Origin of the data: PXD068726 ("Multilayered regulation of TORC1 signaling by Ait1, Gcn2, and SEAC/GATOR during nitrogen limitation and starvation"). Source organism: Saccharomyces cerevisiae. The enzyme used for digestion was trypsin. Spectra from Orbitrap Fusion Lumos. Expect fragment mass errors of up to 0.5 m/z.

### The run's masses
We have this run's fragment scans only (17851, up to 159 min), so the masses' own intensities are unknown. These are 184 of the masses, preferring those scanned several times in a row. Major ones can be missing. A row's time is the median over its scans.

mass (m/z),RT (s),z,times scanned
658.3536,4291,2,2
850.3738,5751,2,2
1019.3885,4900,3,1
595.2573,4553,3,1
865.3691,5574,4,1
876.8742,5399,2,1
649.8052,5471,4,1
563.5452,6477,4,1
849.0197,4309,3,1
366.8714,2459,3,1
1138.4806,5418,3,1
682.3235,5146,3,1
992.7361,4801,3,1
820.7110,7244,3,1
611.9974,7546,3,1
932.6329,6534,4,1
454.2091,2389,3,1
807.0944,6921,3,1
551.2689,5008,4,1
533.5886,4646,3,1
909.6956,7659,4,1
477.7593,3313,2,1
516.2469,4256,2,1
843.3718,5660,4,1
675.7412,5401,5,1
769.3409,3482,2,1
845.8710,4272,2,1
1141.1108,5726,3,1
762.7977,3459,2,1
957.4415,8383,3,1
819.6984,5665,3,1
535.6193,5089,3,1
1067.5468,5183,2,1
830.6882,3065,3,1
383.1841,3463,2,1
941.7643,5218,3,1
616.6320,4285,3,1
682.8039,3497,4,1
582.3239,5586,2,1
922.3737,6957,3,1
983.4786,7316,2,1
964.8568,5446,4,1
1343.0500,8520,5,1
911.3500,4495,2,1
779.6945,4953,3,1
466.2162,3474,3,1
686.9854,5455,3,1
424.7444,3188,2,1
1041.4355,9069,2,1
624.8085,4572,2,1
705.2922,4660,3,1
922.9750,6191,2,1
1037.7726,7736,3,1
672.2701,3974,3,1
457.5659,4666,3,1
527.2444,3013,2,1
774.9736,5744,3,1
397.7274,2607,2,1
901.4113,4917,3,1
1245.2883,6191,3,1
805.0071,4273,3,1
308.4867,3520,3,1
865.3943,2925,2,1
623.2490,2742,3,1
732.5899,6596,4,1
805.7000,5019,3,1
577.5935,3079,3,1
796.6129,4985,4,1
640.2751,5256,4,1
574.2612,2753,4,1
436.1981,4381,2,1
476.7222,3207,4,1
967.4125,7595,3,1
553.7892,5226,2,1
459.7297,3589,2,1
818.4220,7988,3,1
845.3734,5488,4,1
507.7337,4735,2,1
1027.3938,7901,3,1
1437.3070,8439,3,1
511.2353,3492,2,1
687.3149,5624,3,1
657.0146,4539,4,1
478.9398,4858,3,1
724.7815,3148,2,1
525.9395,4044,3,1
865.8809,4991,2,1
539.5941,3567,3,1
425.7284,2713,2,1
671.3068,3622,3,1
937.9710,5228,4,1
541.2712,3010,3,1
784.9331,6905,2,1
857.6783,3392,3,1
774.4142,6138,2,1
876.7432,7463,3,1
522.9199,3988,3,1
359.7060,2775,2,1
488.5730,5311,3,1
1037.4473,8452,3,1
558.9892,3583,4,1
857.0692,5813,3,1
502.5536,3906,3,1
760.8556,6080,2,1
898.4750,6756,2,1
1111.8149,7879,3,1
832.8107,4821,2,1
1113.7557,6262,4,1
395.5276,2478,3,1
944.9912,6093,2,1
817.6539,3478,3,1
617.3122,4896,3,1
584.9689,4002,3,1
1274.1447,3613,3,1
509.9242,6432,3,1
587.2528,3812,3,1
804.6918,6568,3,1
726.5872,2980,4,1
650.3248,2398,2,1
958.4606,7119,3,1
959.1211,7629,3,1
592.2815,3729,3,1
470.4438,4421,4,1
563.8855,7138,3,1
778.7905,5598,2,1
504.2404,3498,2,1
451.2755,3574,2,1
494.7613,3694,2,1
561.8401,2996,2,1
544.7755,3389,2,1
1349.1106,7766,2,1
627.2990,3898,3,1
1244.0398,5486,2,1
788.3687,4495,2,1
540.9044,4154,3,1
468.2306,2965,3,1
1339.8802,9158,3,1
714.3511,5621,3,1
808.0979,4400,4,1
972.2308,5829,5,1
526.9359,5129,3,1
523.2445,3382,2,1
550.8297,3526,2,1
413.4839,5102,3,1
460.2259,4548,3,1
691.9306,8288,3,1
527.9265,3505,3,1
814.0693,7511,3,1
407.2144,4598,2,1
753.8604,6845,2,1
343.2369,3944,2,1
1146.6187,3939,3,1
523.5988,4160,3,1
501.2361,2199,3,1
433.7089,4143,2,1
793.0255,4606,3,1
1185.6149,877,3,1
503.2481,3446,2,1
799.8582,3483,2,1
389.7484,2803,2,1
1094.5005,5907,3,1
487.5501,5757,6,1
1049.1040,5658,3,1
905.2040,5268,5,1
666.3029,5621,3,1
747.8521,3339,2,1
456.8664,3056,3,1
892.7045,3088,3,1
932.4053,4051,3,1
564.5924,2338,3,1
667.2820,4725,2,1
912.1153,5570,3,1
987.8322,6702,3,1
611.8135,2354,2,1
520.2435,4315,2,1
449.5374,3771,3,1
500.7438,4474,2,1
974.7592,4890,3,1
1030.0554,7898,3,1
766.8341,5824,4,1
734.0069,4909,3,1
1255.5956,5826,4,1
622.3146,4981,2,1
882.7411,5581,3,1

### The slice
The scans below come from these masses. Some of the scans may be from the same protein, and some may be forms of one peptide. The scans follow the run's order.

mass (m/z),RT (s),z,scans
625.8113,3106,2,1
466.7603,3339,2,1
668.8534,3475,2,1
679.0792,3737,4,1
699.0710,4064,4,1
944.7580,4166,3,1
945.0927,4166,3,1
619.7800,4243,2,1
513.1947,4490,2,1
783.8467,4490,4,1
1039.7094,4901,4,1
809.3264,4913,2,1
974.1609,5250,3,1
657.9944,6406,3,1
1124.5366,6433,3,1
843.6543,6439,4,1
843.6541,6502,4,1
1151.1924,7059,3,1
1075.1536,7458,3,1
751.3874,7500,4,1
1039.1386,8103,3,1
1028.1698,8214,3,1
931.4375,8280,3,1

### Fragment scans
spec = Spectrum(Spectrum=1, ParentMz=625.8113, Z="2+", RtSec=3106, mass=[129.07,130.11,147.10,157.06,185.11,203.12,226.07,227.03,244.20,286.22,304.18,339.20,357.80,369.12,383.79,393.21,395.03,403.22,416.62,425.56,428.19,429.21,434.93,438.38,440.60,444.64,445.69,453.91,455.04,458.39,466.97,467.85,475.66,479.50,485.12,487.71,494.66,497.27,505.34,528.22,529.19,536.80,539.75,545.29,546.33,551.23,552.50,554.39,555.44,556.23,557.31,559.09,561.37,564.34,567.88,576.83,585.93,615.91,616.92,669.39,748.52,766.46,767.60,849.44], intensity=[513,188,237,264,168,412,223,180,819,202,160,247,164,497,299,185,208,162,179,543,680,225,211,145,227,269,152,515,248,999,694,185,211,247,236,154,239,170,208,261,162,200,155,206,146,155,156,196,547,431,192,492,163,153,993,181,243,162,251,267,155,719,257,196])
Candidate: SDTT[Phospho]PIKPSPK (prob. 0.98)
Protein: Protein DSF2 (DSF2, P38213)
Peak labels:
147.10,y1
244.20,y2
428.19,y4
669.39,y6
766.46,y7
383.79,y7(2+)
203.12,b2
304.18,b3
485.12,b4
129.07,y1-H2O
849.44,y8-H3PO4
185.11,b2-H2O
576.83,precursor-H3PO4(2+)
616.92,precursor-H2O(2+)
429.21,y4 iso1
767.60,y7 iso1

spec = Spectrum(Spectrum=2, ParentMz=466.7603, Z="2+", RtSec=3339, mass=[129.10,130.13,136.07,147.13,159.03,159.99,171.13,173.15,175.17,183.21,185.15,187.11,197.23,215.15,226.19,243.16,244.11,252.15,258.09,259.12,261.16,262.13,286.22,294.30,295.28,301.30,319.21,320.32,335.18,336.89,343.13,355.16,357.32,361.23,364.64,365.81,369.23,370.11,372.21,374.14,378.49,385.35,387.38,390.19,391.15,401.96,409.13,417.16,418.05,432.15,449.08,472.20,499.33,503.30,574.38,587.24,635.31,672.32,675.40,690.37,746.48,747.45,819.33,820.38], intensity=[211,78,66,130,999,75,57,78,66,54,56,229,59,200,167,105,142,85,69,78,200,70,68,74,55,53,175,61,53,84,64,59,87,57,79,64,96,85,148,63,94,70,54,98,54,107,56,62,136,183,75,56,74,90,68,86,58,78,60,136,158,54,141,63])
Candidate: SVATAIENK (prob. 0.99)
Protein: ATP-dependent 6-phosphofructokinase subunit alpha (PFK1, P16861)
Peak labels:
147.13,y1
261.16,y2
390.19,y3
503.30,y4
252.15,y4(2+)
574.38,y5
675.40,y6
746.48,y7
187.11,b2
258.09,b3
672.32,b7
129.10,y1-H2O
243.16,y2-H2O
244.11,y2-NH3
372.21,y3-H2O
159.03,a2
747.45,y7 iso1

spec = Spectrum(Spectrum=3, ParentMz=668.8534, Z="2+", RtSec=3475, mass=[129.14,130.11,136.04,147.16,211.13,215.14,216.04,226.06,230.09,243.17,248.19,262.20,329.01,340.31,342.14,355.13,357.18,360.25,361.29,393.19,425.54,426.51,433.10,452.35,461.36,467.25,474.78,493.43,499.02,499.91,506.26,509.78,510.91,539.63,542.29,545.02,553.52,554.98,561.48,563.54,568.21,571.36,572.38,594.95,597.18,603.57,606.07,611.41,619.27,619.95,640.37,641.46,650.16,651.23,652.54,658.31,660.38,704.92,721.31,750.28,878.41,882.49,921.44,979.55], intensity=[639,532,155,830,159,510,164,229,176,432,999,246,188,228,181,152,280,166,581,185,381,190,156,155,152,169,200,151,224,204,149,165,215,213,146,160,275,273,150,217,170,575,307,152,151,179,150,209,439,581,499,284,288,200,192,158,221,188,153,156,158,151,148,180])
Candidate: LENNKS[Phospho]PILTK (prob. 0.99)
Protein: Protein MUK1 (MUK1, Q02866)
Peak labels:
147.16,y1
248.19,y2
361.29,y3
571.36,y5
243.17,b2
357.18,b3
129.14,y1-H2O
640.37,y6-H3PO4
882.49,y8-H3PO4
499.02,y9-H3PO4(2+)
563.54,y10-H3PO4(2+)
878.41,b8-H3PO4
215.14,a2
619.95,precursor-H3PO4(2+)

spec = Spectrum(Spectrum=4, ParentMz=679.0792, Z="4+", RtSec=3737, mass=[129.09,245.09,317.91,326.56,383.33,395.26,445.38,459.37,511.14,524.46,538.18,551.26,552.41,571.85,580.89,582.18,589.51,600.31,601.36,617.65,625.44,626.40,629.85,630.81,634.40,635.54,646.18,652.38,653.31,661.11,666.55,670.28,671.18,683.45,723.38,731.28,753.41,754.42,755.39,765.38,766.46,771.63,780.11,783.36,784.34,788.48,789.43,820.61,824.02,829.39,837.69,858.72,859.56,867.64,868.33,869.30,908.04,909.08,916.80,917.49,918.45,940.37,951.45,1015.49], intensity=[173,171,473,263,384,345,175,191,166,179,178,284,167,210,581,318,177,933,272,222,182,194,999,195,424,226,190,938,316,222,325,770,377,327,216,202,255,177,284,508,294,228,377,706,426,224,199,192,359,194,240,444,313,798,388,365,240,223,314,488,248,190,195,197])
Candidate: HSGISSTLVSANNDNNSPHT[Phospho]PVTRK (prob. 0.90)
Protein: Nucleoporin POM34 (POM34, Q12445)
Peak labels:
600.31,y5
1015.49,y8
723.38,y12(2+)
780.11,y13(2+)
837.69,y14(2+)
395.26,b4
670.28,b7
783.36,b8
129.09,y1-H2O
917.49,y8-H3PO4
731.28,y13-H3PO4(2+)
788.48,y14-H3PO4(2+)
551.26,b6-H2O
951.45,b10-H2O
755.39,a8
683.45,y6-H3PO4 or b14-H2O(2+)
824.02,y15-H3PO4(2+) or b24-H3PO4(3+)
601.36,y5 iso1
671.18,b7 iso1
784.34,b8 iso1

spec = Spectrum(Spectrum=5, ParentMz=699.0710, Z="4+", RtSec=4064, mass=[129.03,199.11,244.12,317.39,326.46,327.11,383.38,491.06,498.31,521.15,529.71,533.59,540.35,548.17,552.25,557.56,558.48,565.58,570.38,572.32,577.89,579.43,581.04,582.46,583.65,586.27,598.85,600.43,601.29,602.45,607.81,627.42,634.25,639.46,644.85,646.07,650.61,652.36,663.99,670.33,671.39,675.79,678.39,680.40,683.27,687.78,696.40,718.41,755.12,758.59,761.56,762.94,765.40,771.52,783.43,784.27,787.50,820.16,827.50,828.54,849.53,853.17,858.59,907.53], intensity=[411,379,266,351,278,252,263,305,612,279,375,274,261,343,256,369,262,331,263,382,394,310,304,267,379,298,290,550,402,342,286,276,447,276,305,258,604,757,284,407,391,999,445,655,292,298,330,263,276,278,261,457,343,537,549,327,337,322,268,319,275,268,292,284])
Compared with scan 4, this peptide measures about 79.97 Da heavier. The peaks in common include scan 4's b7, b8 and y5. Shifted by that mass, divided by the ion's charge: scan 4's y13(2+) to 820.16.
Candidate: HSGISSTLVSANNDNNS[Phospho]PHT[Phospho]PVTRK (prob. 0.60); alternatively HSGISSTLVSANNDNNS[Phospho]PHTPVT[Phospho]RK (prob. 0.15); alternatively HSGISSTLVSANNDNNSPHT[Phospho]PVT[Phospho]RK (prob. 0.10)
Protein: Nucleoporin POM34 (POM34, Q12445)
Peak labels under the best match:
600.43,y5
820.16,y13(2+)
670.33,b7
783.43,b8
521.15,b11(2+)
577.89,b12(2+)
129.03,y1-H2O
582.46,y5-H2O
907.53,y16-H3PO4(2+)
683.27,b14-H2O(2+) or y6-H3PO4
771.52,y20(3+) or y13-H3PO4(2+)
784.27,b8 iso1

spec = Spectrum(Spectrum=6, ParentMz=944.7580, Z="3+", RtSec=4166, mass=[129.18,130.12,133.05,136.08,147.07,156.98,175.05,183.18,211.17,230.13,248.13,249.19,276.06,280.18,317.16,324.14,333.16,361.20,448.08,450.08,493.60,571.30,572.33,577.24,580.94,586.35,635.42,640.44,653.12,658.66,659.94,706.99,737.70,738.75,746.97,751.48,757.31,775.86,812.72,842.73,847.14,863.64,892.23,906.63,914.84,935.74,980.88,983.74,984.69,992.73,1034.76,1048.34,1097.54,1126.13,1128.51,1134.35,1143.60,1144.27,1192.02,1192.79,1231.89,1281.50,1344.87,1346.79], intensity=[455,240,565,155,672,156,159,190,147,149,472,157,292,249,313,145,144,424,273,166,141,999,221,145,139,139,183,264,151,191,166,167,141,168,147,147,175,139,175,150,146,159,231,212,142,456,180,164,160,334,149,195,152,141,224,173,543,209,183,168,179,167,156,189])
Against scan 3, this peptide measures about 1495.56 Da heavier. The peaks in common include that scan's y1, y2, y3 and y5.
Candidate: SSC[Carbamidomethyl]DGDENSTTGERLENNKS[Phospho]PILTK (prob. 0.80); alternatively SSC[Carbamidomethyl]DGDENST[Phospho]TGERLENNKSPILTK (prob. 0.05); alternatively SSC[Carbamidomethyl]DGDENSTT[Phospho]GERLENNKSPILTK (prob. 0.05)
Protein: Protein MUK1 (MUK1, Q02866)
Peak labels under the best match:
147.07,y1
248.13,y2
361.20,y3
571.30,y5
746.97,y12(2+)
1192.02,y21(2+)
175.05,b2
450.08,b4
983.74,b18(2+)
1048.34,b19(2+)
129.18,y1-H2O
230.13,y2-H2O
640.44,y6-H3PO4
892.23,y16-H3PO4(2+)
935.74,y17-H3PO4(2+)
992.73,y18-H3PO4(2+)
156.98,b2-H2O
317.16,b3-H2O
847.14,b8-H2O
572.33,y5 iso1

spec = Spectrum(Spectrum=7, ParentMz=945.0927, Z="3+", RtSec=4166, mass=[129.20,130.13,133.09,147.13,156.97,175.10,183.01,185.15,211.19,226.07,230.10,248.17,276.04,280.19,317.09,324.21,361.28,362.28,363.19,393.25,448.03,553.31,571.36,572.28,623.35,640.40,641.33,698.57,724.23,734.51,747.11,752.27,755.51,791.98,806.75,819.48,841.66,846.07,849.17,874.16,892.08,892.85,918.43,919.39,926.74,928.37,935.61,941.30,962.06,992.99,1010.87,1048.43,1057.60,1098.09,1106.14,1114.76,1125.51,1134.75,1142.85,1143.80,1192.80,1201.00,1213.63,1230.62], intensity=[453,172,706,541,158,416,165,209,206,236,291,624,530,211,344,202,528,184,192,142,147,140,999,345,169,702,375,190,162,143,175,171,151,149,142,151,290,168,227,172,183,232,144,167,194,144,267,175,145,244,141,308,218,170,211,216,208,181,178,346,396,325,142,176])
Candidate: SSC[Carbamidomethyl]DGDENSTTGERLENNKS[Phospho]PILTK with an M+1 precursor (prob. 0.95)
Protein: Protein MUK1 (MUK1, Q02866)
Peak labels:
147.13,y1
248.17,y2
361.28,y3
571.36,y5
747.11,y12(2+)
941.30,y16(2+)
1106.14,y19(2+)
175.10,b2
926.74,b17(2+)
1048.43,b19(2+)
129.20,y1-H2O
640.40,y6-H3PO4
841.66,y15-H3PO4(2+)
892.08,y16-H3PO4(2+)
935.61,y17-H3PO4(2+)
1114.76,y20-H3PO4(2+)
156.97,b2-H2O
317.09,b3-H2O
362.28,y3 iso1
572.28,y5 iso1
641.33,y6-H3PO4 iso1

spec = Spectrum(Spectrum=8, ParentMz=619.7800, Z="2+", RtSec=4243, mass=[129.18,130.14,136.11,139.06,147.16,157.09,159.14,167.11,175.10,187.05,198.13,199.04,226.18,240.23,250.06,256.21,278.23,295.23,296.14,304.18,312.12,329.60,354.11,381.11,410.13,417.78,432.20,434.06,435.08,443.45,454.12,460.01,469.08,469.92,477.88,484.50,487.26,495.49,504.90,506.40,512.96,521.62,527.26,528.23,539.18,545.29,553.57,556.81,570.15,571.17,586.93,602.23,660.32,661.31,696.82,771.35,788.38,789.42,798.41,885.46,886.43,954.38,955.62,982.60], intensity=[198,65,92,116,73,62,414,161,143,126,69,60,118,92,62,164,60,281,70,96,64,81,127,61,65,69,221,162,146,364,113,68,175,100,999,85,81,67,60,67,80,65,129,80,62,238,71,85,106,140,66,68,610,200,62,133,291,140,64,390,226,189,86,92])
Candidate: SVS[Phospho]PQDIQER (prob. 0.99)
Protein: Topoisomerase I damage affected protein 11 (TDA11, P38854)
Peak labels:
175.10,y1
304.18,y2
432.20,y3
545.29,y4
660.32,y5
788.38,y6
885.46,y7
443.45,y7(2+)
187.05,b2
354.11,b3
157.09,y1-H2O
771.35,y6-NH3
954.38,y8-H3PO4
477.88,y8-H3PO4(2+)
256.21,b3-H3PO4
159.14,a2
661.31,y5 iso1
789.42,y6 iso1
886.43,y7 iso1

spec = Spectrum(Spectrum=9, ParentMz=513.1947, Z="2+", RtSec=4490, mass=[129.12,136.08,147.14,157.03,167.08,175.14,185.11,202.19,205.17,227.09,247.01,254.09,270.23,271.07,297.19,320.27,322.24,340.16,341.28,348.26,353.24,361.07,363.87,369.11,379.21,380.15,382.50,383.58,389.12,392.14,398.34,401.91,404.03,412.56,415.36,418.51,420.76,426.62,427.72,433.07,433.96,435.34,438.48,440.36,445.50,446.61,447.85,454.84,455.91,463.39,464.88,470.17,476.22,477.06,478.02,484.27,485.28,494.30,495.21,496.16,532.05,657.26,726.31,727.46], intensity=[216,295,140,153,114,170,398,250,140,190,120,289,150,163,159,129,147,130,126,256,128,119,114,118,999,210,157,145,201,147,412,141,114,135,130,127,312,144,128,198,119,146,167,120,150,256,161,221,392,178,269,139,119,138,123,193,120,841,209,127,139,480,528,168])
Candidate: SNS[Phospho]YDGFR (prob. 0.98)
Protein: Protein MUK1 (MUK1, Q02866)
Peak labels:
175.14,y1
322.24,y2
379.21,y3
494.30,y4
657.26,y5
202.19,b2
369.11,b3
532.05,b4
726.31,y6-H3PO4
420.76,y7-H3PO4(2+)
185.11,b2-NH3
271.07,b3-H3PO4
136.08,Imm-Y
380.15,y3 iso1
495.21,y4 iso1
727.46,y6-H3PO4 iso1

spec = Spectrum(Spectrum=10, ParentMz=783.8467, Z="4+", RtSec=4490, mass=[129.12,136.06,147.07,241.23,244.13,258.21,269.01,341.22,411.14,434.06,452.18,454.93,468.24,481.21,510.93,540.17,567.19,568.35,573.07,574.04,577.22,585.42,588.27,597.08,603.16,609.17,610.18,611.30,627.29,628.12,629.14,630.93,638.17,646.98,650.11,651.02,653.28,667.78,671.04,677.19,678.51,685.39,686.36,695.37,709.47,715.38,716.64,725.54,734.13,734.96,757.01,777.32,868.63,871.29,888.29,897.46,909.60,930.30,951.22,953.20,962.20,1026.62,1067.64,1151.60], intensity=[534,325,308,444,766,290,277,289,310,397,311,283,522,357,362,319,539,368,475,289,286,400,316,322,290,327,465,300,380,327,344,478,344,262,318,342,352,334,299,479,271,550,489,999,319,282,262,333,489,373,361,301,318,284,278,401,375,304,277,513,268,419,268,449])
Candidate: QANS[Phospho]DENNEQEEQQEKIEDVGAVSHPK (prob. 0.99)
Protein: Serine/threonine-protein kinase STE11 (STE11, P23561)
Peak labels:
147.07,y1
244.13,y2
468.24,y4
567.19,y5
695.37,y7
909.60,y9
1151.60,y11
897.46,y16(2+)
962.20,y17(2+)
481.21,b4
953.20,b8
129.12,y1-H2O

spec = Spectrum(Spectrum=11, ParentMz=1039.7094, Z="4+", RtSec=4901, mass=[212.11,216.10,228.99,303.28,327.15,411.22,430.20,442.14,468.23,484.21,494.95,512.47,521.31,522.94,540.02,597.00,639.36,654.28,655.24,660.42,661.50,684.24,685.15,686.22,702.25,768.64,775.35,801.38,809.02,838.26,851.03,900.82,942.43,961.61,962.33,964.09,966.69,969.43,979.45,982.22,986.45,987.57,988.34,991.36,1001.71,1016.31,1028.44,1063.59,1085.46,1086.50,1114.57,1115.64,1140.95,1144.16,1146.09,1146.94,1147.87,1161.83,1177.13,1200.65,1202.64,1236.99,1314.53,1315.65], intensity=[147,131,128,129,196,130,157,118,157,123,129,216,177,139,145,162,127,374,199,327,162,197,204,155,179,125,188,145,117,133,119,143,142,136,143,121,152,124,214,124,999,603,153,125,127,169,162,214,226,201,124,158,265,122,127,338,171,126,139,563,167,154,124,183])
Candidate: NNNSAAFPPTDENPSQGQGSSSSDTTIHNDVPNDNNEQR (prob. 0.90)
Protein: Protein SAN1 (SAN1, P22470)
Peak labels:
303.28,y2
660.42,y5
775.35,y6
986.45,y8
1085.46,y9
1200.65,y10
1314.53,y11
1028.44,y18(2+)
1115.64,y20(2+)
1144.16,y21(2+)
1146.94,y32(3+)
228.99,b2
430.20,b4
964.09,b19(2+)
969.43,y8-NH3
212.11,b2-NH3
484.21,b5-NH3
702.25,b7-NH3
661.50,y5 iso1
987.57,y8 iso1

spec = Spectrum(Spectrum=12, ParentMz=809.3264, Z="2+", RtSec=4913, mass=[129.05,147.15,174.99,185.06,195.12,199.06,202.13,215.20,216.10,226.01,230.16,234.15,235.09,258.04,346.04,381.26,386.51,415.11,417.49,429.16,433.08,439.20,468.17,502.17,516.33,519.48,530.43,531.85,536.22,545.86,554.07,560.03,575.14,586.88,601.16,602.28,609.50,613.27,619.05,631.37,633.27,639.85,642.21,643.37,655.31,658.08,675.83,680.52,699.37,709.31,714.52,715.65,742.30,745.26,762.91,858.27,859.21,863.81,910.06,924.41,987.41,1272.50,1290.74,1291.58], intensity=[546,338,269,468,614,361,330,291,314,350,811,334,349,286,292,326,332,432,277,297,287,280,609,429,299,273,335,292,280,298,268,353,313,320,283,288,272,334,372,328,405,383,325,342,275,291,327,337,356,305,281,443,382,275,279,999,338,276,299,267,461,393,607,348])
Candidate: TQSS[Phospho]FESESSSFSK (prob. 0.55); alternatively TQS[Phospho]SFESESSSFSK (prob. 0.45)
Protein: Protein DSF2 (DSF2, P38213)
Peak labels under the best match:
147.15,y1
234.15,y2
381.26,y3
468.17,y4
642.21,y6
386.51,y7(2+)
858.27,y8
987.41,y9
230.16,b2
631.37,b5
129.05,y1-H2O
602.28,y11-H3PO4(2+)
613.27,b5-H2O
742.30,b6-H2O
202.13,a2
859.21,y8 iso1

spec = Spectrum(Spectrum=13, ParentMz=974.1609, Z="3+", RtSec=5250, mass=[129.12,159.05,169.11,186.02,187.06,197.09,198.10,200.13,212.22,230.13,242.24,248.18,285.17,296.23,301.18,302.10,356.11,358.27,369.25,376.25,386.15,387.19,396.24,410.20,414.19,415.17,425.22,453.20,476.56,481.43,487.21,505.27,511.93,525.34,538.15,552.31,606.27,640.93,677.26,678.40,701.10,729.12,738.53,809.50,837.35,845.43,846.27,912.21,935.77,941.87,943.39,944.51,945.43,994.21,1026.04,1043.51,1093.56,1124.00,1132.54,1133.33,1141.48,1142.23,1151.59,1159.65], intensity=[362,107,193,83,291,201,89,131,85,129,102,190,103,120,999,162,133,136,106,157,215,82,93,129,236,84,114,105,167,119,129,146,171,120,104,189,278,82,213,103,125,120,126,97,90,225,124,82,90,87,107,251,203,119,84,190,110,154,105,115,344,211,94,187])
Candidate: DANIKPVVNAAVNDNQSKVS[Phospho]VATEQTK (prob. 0.98)
Protein: Increased sodium tolerance protein 2 (IST2, P38250)
Peak labels:
248.18,y2
376.25,y3
505.27,y4
606.27,y5
677.26,y6
943.39,y8
1141.48,y21(2+)
187.06,b2
301.18,b3
414.19,b4
738.53,b7
476.56,b9(2+)
511.93,b10(2+)
1093.56,b11
129.12,y1-H2O
230.13,y2-H2O
487.21,y4-H2O
845.43,y8-H3PO4
944.51,y9-H3PO4
159.05,a2
386.15,a4
809.50,a8
1159.65,y11-H3PO4 or b23-H3PO4(2+)
415.17,b4 iso1
678.40,y6 iso1
846.27,y8-H3PO4 iso1

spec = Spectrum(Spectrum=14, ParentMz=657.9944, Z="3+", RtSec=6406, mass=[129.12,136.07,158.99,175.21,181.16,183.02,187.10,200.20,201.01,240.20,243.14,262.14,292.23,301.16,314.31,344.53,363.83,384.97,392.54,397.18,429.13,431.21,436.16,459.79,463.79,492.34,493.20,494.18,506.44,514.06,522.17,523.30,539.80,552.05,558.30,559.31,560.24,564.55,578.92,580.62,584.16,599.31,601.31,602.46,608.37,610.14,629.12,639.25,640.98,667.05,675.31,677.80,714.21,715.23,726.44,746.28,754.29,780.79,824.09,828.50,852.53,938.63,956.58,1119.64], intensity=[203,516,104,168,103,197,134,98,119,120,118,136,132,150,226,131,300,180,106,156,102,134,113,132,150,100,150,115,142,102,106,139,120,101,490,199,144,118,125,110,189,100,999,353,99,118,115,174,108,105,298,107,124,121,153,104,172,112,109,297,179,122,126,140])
Candidate: NRAFS[Phospho]PVYQNIPLESR with an M+1 precursor (prob. 0.99)
Protein: Topoisomerase I damage affected protein 11 (TDA11, P38854)
Peak labels:
175.21,y1
262.14,y2
601.31,y5
828.50,y7
956.58,y8
1119.64,y9
610.14,y10(2+)
852.53,b7
558.30,b5-H3PO4
639.25,b5-NH3
523.30,b9-H3PO4(2+)
580.62,b10-H3PO4(2+)
243.14,a2
314.31,a3
136.07,Imm-Y
559.31,b5-H3PO4 iso1
602.46,y5 iso1

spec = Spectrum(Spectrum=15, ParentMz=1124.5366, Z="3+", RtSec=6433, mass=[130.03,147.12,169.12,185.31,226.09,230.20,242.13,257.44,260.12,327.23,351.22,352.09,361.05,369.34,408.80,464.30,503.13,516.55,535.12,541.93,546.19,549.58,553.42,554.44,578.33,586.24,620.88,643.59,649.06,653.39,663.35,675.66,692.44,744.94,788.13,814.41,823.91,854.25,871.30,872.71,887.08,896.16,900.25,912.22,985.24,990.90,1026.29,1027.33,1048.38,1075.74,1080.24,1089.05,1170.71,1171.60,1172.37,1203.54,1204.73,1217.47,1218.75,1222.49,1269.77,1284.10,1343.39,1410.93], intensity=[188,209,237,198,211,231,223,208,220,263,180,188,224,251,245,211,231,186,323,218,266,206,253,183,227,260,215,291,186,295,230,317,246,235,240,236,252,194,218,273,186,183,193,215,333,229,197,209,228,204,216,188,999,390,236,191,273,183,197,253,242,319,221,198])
Candidate: KKGSGEDDEEETETT[Phospho]PTSTVPVATIAQETLK (prob. 0.35); alternatively KKGSGEDDEEETETTPTS[Phospho]TVPVATIAQETLK (prob. 0.15); alternatively KKGSGEDDEEETETTPT[Phospho]STVPVATIAQETLK (prob. 0.10); alternatively KKGS[Phospho]GEDDEEETETTPTSTVPVATIAQETLK (prob. 0.10)
Protein: Cap-associated protein CAF20 (CAF20, P12962), if the peptide is right
Peak labels under the best match:
147.12,y1
260.12,y2
361.05,y3
1170.71,y11
1269.77,y12
653.39,b12(2+)
823.91,b23(3+)
130.03,y1-NH3
242.13,y2-H2O
985.24,y19-H3PO4(2+)
1204.73,y22-H2O(2+) or b11
1171.60,y11 iso1

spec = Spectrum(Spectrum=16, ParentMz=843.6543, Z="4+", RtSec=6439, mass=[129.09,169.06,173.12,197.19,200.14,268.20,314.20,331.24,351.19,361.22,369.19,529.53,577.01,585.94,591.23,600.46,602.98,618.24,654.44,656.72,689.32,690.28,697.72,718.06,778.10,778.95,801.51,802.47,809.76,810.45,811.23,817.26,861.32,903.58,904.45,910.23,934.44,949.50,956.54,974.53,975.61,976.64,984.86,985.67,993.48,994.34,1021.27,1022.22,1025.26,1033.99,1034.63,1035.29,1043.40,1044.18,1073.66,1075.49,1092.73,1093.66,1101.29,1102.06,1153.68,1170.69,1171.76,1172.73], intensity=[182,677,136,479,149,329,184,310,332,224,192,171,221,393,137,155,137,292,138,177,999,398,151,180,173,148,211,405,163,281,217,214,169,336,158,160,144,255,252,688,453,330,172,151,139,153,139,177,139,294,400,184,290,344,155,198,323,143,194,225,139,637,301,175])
Candidate: KKGSGEDDEEETETT[Phospho]PTSTVPVATIAQETLK (prob. 0.55); alternatively KKGSGEDDEEETET[Phospho]TPTSTVPVATIAQETLK (prob. 0.15); alternatively KKGSGEDDEEETETTPTS[Phospho]TVPVATIAQETLK (prob. 0.10); alternatively KKGSGEDDEEET[Phospho]ETTPTSTVPVATIAQETLK (prob. 0.05)
Protein: Cap-associated protein CAF20 (CAF20, P12962)
Peak labels under the best match:
361.22,y3
618.24,y5
689.32,y6
802.47,y7
903.58,y8
974.53,y9
1073.66,y10
1170.69,y11
585.94,y11(2+)
1033.99,y19(2+)
314.20,b3
817.26,b8
1075.49,b10
602.98,b11(2+)
718.06,b13(2+)
956.54,y9-H2O
1153.68,y11-NH3
809.76,b15-H3PO4(2+)
129.09,y1-H2O or b2(2+)
1101.29,b21-H3PO4(2+) or b20(2+)
690.28,y6 iso1
904.45,y8 iso1
975.61,y9 iso1
1171.76,y11 iso1

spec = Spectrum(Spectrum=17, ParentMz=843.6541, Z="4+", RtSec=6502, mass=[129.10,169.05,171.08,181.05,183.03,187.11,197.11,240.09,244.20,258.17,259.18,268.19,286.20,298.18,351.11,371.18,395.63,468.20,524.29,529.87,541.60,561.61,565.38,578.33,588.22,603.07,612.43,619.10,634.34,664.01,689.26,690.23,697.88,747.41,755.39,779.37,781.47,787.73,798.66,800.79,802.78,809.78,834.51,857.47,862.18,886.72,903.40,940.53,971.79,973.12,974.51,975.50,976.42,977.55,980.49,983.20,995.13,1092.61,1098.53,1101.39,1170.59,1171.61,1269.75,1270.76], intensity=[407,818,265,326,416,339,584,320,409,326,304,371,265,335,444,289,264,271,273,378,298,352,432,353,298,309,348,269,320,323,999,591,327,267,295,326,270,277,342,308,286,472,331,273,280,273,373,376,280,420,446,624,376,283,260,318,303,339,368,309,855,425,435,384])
Candidate: KKGSGEDDEEETETT[Phospho]PTSTVPVATIAQETLK (prob. 0.40); alternatively KKGS[Phospho]GEDDEEETETTPTSTVPVATIAQETLK (prob. 0.15); alternatively KKGSGEDDEEET[Phospho]ETTPTSTVPVATIAQETLK (prob. 0.10); alternatively KKGSGEDDEEETET[Phospho]TPTSTVPVATIAQETLK (prob. 0.10)
Protein: Cap-associated protein CAF20 (CAF20, P12962), if the peptide is right
Peak labels under the best match:
181.05,y3(2+)
689.26,y6
903.40,y8
974.51,y9
1170.59,y11
1269.75,y12
1101.39,b20(2+)
857.47,b24(3+)
809.78,b15-H3PO4(2+)
971.79,b28-H3PO4(3+)
286.20,a3
129.10,b2(2+) or y1-H2O
690.23,y6 iso1
1171.61,y11 iso1
1270.76,y12 iso1

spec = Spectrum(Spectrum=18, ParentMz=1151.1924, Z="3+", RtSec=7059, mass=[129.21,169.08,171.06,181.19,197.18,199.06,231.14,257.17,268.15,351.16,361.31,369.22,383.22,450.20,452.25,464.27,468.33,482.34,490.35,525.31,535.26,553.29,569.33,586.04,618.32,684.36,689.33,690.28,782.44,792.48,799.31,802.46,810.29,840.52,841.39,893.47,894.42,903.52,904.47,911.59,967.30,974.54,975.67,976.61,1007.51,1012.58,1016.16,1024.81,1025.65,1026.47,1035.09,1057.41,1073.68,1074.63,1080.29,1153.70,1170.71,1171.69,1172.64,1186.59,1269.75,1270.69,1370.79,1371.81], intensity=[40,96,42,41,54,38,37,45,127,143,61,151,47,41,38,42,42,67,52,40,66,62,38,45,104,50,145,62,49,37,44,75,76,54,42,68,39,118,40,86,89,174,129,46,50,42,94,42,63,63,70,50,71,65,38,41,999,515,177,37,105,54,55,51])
Candidate: KKGS[Phospho]GEDDEEETETT[Phospho]PTSTVPVATIAQETLK (prob. 0.40); alternatively KKGS[Phospho]GEDDEEETETTPTS[Phospho]TVPVATIAQETLK (prob. 0.20); alternatively KKGS[Phospho]GEDDEEETET[Phospho]TPTSTVPVATIAQETLK (prob. 0.10); alternatively KKGS[Phospho]GEDDEEETETTPT[Phospho]STVPVATIAQETLK (prob. 0.10)
Protein: Cap-associated protein CAF20 (CAF20, P12962)
Peak labels under the best match:
361.31,y3
181.19,y3(2+)
490.35,y4
618.32,y5
689.33,y6
802.46,y7
903.52,y8
452.25,y8(2+)
974.54,y9
1073.68,y10
1170.71,y11
1269.75,y12
1370.79,y13
257.17,b2
782.44,b7
1153.70,y11-NH3
383.22,b4-H3PO4
464.27,b4-NH3
569.33,b6-H3PO4
684.36,b7-H3PO4
799.31,b8-H3PO4
1057.41,b10-H3PO4
1186.59,b11-H3PO4
690.28,y6 iso1
904.47,y8 iso1
975.67,y9 iso1
1171.69,y11 iso1
1270.69,y12 iso1
1371.81,y13 iso1

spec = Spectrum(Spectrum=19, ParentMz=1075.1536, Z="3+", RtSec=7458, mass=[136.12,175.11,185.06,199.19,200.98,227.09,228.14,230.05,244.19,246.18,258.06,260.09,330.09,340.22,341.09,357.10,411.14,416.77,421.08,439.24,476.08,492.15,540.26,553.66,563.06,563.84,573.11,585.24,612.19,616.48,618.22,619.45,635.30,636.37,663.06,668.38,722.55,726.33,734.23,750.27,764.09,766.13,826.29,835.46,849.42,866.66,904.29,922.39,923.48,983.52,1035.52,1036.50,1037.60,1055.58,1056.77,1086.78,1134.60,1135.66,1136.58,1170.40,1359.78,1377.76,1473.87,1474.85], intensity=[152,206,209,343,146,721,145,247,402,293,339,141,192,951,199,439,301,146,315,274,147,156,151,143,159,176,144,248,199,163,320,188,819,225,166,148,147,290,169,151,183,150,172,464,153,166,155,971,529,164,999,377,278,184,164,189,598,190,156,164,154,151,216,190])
Candidate: NELMKTSC[Carbamidomethyl]GS[Phospho]PC[Carbamidomethyl]YAAPELVISAEPYEAR (prob. 0.60); alternatively NELMKTS[Phospho]C[Carbamidomethyl]GSPC[Carbamidomethyl]YAAPELVISAEPYEAR (prob. 0.15); alternatively NELMKT[Phospho]SC[Carbamidomethyl]GSPC[Carbamidomethyl]YAAPELVISAEPYEAR (prob. 0.10)
Protein: Fatty acyl-CoA synthetase and RNA processing-associated kinase 1 (FRK1, Q03002)
Peak labels under the best match:
175.11,y1
246.18,y2
635.30,y5
835.46,y7
922.39,y8
1035.52,y9
1134.60,y10
1473.87,y13
244.19,b2
357.10,b3
616.48,b5
227.09,b2-NH3
1170.40,b10-H2O
764.09,y14-H2O(2+) or y6
1359.78,y12-NH3 or y24-H2O(2+)
136.12,Imm-Y
636.37,y5 iso1
923.48,y8 iso1
1036.50,y9 iso1
1135.66,y10 iso1
1474.85,y13 iso1

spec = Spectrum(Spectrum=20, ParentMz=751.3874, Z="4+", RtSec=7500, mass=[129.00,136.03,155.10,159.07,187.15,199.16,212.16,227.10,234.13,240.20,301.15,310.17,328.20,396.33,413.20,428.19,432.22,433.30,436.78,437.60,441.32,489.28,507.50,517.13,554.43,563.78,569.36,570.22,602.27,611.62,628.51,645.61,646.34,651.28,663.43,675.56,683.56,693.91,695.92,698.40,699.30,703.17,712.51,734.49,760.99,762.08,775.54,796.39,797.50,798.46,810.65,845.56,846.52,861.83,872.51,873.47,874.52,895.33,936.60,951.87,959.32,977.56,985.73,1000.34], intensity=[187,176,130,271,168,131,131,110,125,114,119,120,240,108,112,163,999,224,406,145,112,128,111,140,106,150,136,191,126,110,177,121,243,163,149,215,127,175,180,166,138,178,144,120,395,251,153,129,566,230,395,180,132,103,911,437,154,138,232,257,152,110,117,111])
Candidate: RNSLVKVPT[Phospho]VGS[Phospho]YGVAGATLPETIPTSK (prob. 0.65); alternatively RNSLVKVPT[Phospho]VGSY[Phospho]GVAGATLPETIPTSK (prob. 0.20); alternatively RNSLVKVPTVGS[Phospho]Y[Phospho]GVAGATLPETIPTSK (prob. 0.15)
Protein: Increased sodium tolerance protein 2 (IST2, P38250)
Peak labels under the best match:
234.13,y2
432.22,y4
646.34,y6
775.54,y7
872.51,y8
436.78,y8(2+)
570.22,b5
698.40,b6
797.50,b7
977.56,b9-H3PO4
489.28,b9-H3PO4(2+)
760.99,b14-H3PO4(2+)
810.65,b15-H3PO4(2+)
129.00,a1 or y1-H2O
136.03,Imm-Y
433.30,y4 iso1
798.46,b7 iso1
873.47,y8 iso1

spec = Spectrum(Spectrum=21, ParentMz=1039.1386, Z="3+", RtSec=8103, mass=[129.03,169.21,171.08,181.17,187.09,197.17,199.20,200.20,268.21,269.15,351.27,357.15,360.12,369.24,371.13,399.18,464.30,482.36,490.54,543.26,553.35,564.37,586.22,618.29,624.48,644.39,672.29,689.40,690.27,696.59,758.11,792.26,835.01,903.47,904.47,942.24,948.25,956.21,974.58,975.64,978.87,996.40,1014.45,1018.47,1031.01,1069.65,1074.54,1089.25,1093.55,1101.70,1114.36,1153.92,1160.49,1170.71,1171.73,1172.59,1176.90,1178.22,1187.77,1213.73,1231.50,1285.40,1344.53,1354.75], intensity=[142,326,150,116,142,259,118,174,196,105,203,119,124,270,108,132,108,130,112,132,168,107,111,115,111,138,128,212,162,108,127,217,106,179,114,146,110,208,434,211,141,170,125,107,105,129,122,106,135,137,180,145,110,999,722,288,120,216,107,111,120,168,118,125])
Candidate: GSGEDDEEETETT[Phospho]PTSTVPVATIAQETLK (prob. 0.35); alternatively GSGEDDEEETETTPTS[Phospho]TVPVATIAQETLK (prob. 0.20); alternatively GSGEDDEEETETTPT[Phospho]STVPVATIAQETLK (prob. 0.10); alternatively GSGEDDEEETETTPTST[Phospho]VPVATIAQETLK (prob. 0.10)
Protein: Cap-associated protein CAF20 (CAF20, P12962), if the peptide is right
Peak labels under the best match:
181.17,y3(2+)
618.29,y5
689.40,y6
903.47,y8
974.58,y9
1170.71,y11
1213.73,y22(2+)
948.25,b9
543.26,b6-H2O
1160.49,b11-H2O
672.29,b7-H2O or y6-NH3
904.47,y8 iso1
975.64,y9 iso1
1171.73,y11 iso1

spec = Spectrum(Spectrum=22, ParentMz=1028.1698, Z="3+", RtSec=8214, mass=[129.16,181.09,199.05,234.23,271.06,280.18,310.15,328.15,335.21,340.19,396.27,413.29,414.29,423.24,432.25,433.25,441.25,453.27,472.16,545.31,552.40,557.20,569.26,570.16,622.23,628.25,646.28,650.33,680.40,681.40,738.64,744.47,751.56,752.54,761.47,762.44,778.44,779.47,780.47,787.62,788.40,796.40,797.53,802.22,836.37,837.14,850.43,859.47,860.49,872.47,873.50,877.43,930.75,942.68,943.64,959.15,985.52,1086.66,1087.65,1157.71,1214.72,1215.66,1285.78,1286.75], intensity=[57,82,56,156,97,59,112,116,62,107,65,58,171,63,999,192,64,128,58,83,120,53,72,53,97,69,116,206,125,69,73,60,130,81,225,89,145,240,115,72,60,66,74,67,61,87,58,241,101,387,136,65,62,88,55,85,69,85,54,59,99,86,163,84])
Candidate: RNS[Phospho]LVKVPTVGS[Phospho]Y[Phospho]GVAGATLPETIPTSK (prob. 0.65); alternatively RNS[Phospho]LVKVPT[Phospho]VGS[Phospho]YGVAGATLPETIPTSK (prob. 0.15); alternatively RNS[Phospho]LVKVPT[Phospho]VGSY[Phospho]GVAGATLPETIPTSK (prob. 0.15)
Protein: Increased sodium tolerance protein 2 (IST2, P38250)
Peak labels under the best match:
234.23,y2
335.21,y3
432.25,y4
545.31,y5
646.28,y6
872.47,y8
985.52,y9
1086.66,y10
1157.71,y11
1214.72,y12
1285.78,y13
271.06,b2
650.33,b5
778.44,b6
414.29,y4-H2O
340.19,b3-H3PO4
453.27,b4-H3PO4
552.40,b5-H3PO4
680.40,b6-H3PO4
761.47,b6-NH3
779.47,b7-H3PO4
859.47,b7-H2O
850.43,b15-H3PO4(2+)
433.25,y4 iso1
681.40,b6-H3PO4 iso1
762.44,b6-NH3 iso1
780.47,b7-H3PO4 iso1
873.50,y8 iso1
1087.65,y10 iso1
1215.66,y12 iso1
1286.75,y13 iso1

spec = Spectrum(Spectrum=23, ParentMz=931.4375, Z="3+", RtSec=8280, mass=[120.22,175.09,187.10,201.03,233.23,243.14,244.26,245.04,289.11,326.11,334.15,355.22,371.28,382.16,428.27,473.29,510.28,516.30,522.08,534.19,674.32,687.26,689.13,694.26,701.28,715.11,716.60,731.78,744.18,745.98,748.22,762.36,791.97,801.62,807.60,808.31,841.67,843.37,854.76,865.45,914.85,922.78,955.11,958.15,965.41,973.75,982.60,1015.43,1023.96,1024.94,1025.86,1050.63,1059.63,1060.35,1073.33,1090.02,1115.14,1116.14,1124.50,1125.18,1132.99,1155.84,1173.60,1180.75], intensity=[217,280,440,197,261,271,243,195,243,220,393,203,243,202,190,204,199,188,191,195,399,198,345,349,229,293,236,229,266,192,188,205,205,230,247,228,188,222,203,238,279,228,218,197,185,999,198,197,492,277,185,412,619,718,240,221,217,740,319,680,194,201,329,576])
Candidate: DAFLEATSEDEIISRASS[Phospho]DASDLLR with an M+1 precursor (prob. 0.30); alternatively DAFLEATSEDEIISRAS[Phospho]SDASDLLR with an M+1 precursor (prob. 0.20); alternatively DAFLEATSEDEIISRASSDAS[Phospho]DLLR with an M+1 precursor (prob. 0.15); alternatively DAFLEATSEDEIIS[Phospho]RASSDASDLLR with an M+1 precursor (prob. 0.05)
Protein: ATP-dependent 6-phosphofructokinase subunit alpha (PFK1, P16861), if the peptide is right
Peak labels under the best match:
175.09,y1
516.30,y4
674.32,y6
914.85,y16(2+)
1073.33,y19(2+)
187.10,b2
334.15,b3
748.22,b7
1059.63,b19(2+)
865.45,y16-H3PO4(2+)
973.75,y18-H3PO4(2+)
1023.96,y19-H3PO4(2+)
1180.75,y22-H3PO4(2+)
1050.63,b19-H2O(2+)
120.22,Imm-F

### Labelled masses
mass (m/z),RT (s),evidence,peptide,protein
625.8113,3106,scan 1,SDTT[Phospho]PIKPSPK,DSF2
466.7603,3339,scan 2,SVATAIENK,PFK1
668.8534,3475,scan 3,LENNKS[Phospho]PILTK,MUK1
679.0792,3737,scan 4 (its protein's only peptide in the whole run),HSGISSTLVSANNDNNSPHT[Phospho]PVTRK,POM34 (rests on one peptide)
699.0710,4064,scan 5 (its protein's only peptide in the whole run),HSGISSTLVSANNDNNS[Phospho]PHT[Phospho]PVTRK (site uncertain),POM34 (rests on one peptide)
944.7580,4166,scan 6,SSC[Carbamidomethyl]DGDENSTTGERLENNKS[Phospho]PILTK (site uncertain),MUK1
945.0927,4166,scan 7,SSC[Carbamidomethyl]DGDENSTTGERLENNKS[Phospho]PILTK with an M+1 precursor,MUK1
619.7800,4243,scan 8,SVS[Phospho]PQDIQER,TDA11
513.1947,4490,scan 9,SNS[Phospho]YDGFR,MUK1
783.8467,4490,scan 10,QANS[Phospho]DENNEQEEQQEKIEDVGAVSHPK,STE11
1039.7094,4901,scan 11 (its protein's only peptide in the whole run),NNNSAAFPPTDENPSQGQGSSSSDTTIHNDVPNDNNEQR,SAN1 (rests on one peptide)
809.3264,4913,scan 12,TQSS[Phospho]FESESSSFSK (site uncertain),DSF2
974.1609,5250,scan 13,DANIKPVVNAAVNDNQSKVS[Phospho]VATEQTK,IST2
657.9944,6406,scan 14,NRAFS[Phospho]PVYQNIPLESR with an M+1 precursor,TDA11
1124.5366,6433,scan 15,KKGSGEDDEEETETT[Phospho]PTSTVPVATIAQETLK (only a guess),"CAF20, if the peptide is right"
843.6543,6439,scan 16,KKGSGEDDEEETETT[Phospho]PTSTVPVATIAQETLK (site uncertain),CAF20
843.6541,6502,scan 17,KKGSGEDDEEETETT[Phospho]PTSTVPVATIAQETLK (only a guess),"CAF20, if the peptide is right"
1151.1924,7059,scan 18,KKGS[Phospho]GEDDEEETETT[Phospho]PTSTVPVATIAQETLK (site uncertain),CAF20
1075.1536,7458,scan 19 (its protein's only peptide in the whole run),NELMKTSC[Carbamidomethyl]GS[Phospho]PC[Carbamidomethyl]YAAPELVISAEPYEAR (site uncertain),FRK1 (rests on one peptide)
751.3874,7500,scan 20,RNSLVKVPT[Phospho]VGS[Phospho]YGVAGATLPETIPTSK (site uncertain),IST2
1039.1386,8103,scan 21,GSGEDDEEETETT[Phospho]PTSTVPVATIAQETLK (only a guess),"CAF20, if the peptide is right"
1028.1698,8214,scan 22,RNS[Phospho]LVKVPTVGS[Phospho]Y[Phospho]GVAGATLPETIPTSK (site uncertain),IST2
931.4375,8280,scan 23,DAFLEATSEDEIISRASS[Phospho]DASDLLR with an M+1 precursor (only a guess),"PFK1, if the peptide is right"

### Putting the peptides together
- Scans 1 and 12: 2 peptides of Protein DSF2 (DSF2, P38213). These scans cover residues 304-317 and 323-333 of its 736 residues.
- Scans 3, 6, 7 and 9: 3 peptides of Protein MUK1 (MUK1, Q02866). These scans cover residues 48-72 and 473-480 of its 612 residues.
- Scans 8 and 14: 2 peptides of Topoisomerase I damage affected protein 11 (TDA11, P38854). These scans cover residues 240-255 and 284-293 of its 504 residues.
- Scans 13, 20 and 22: 2 peptides of Increased sodium tolerance protein 2 (IST2, P38250). These scans cover residues 718-745 and 828-854 of its 946 residues.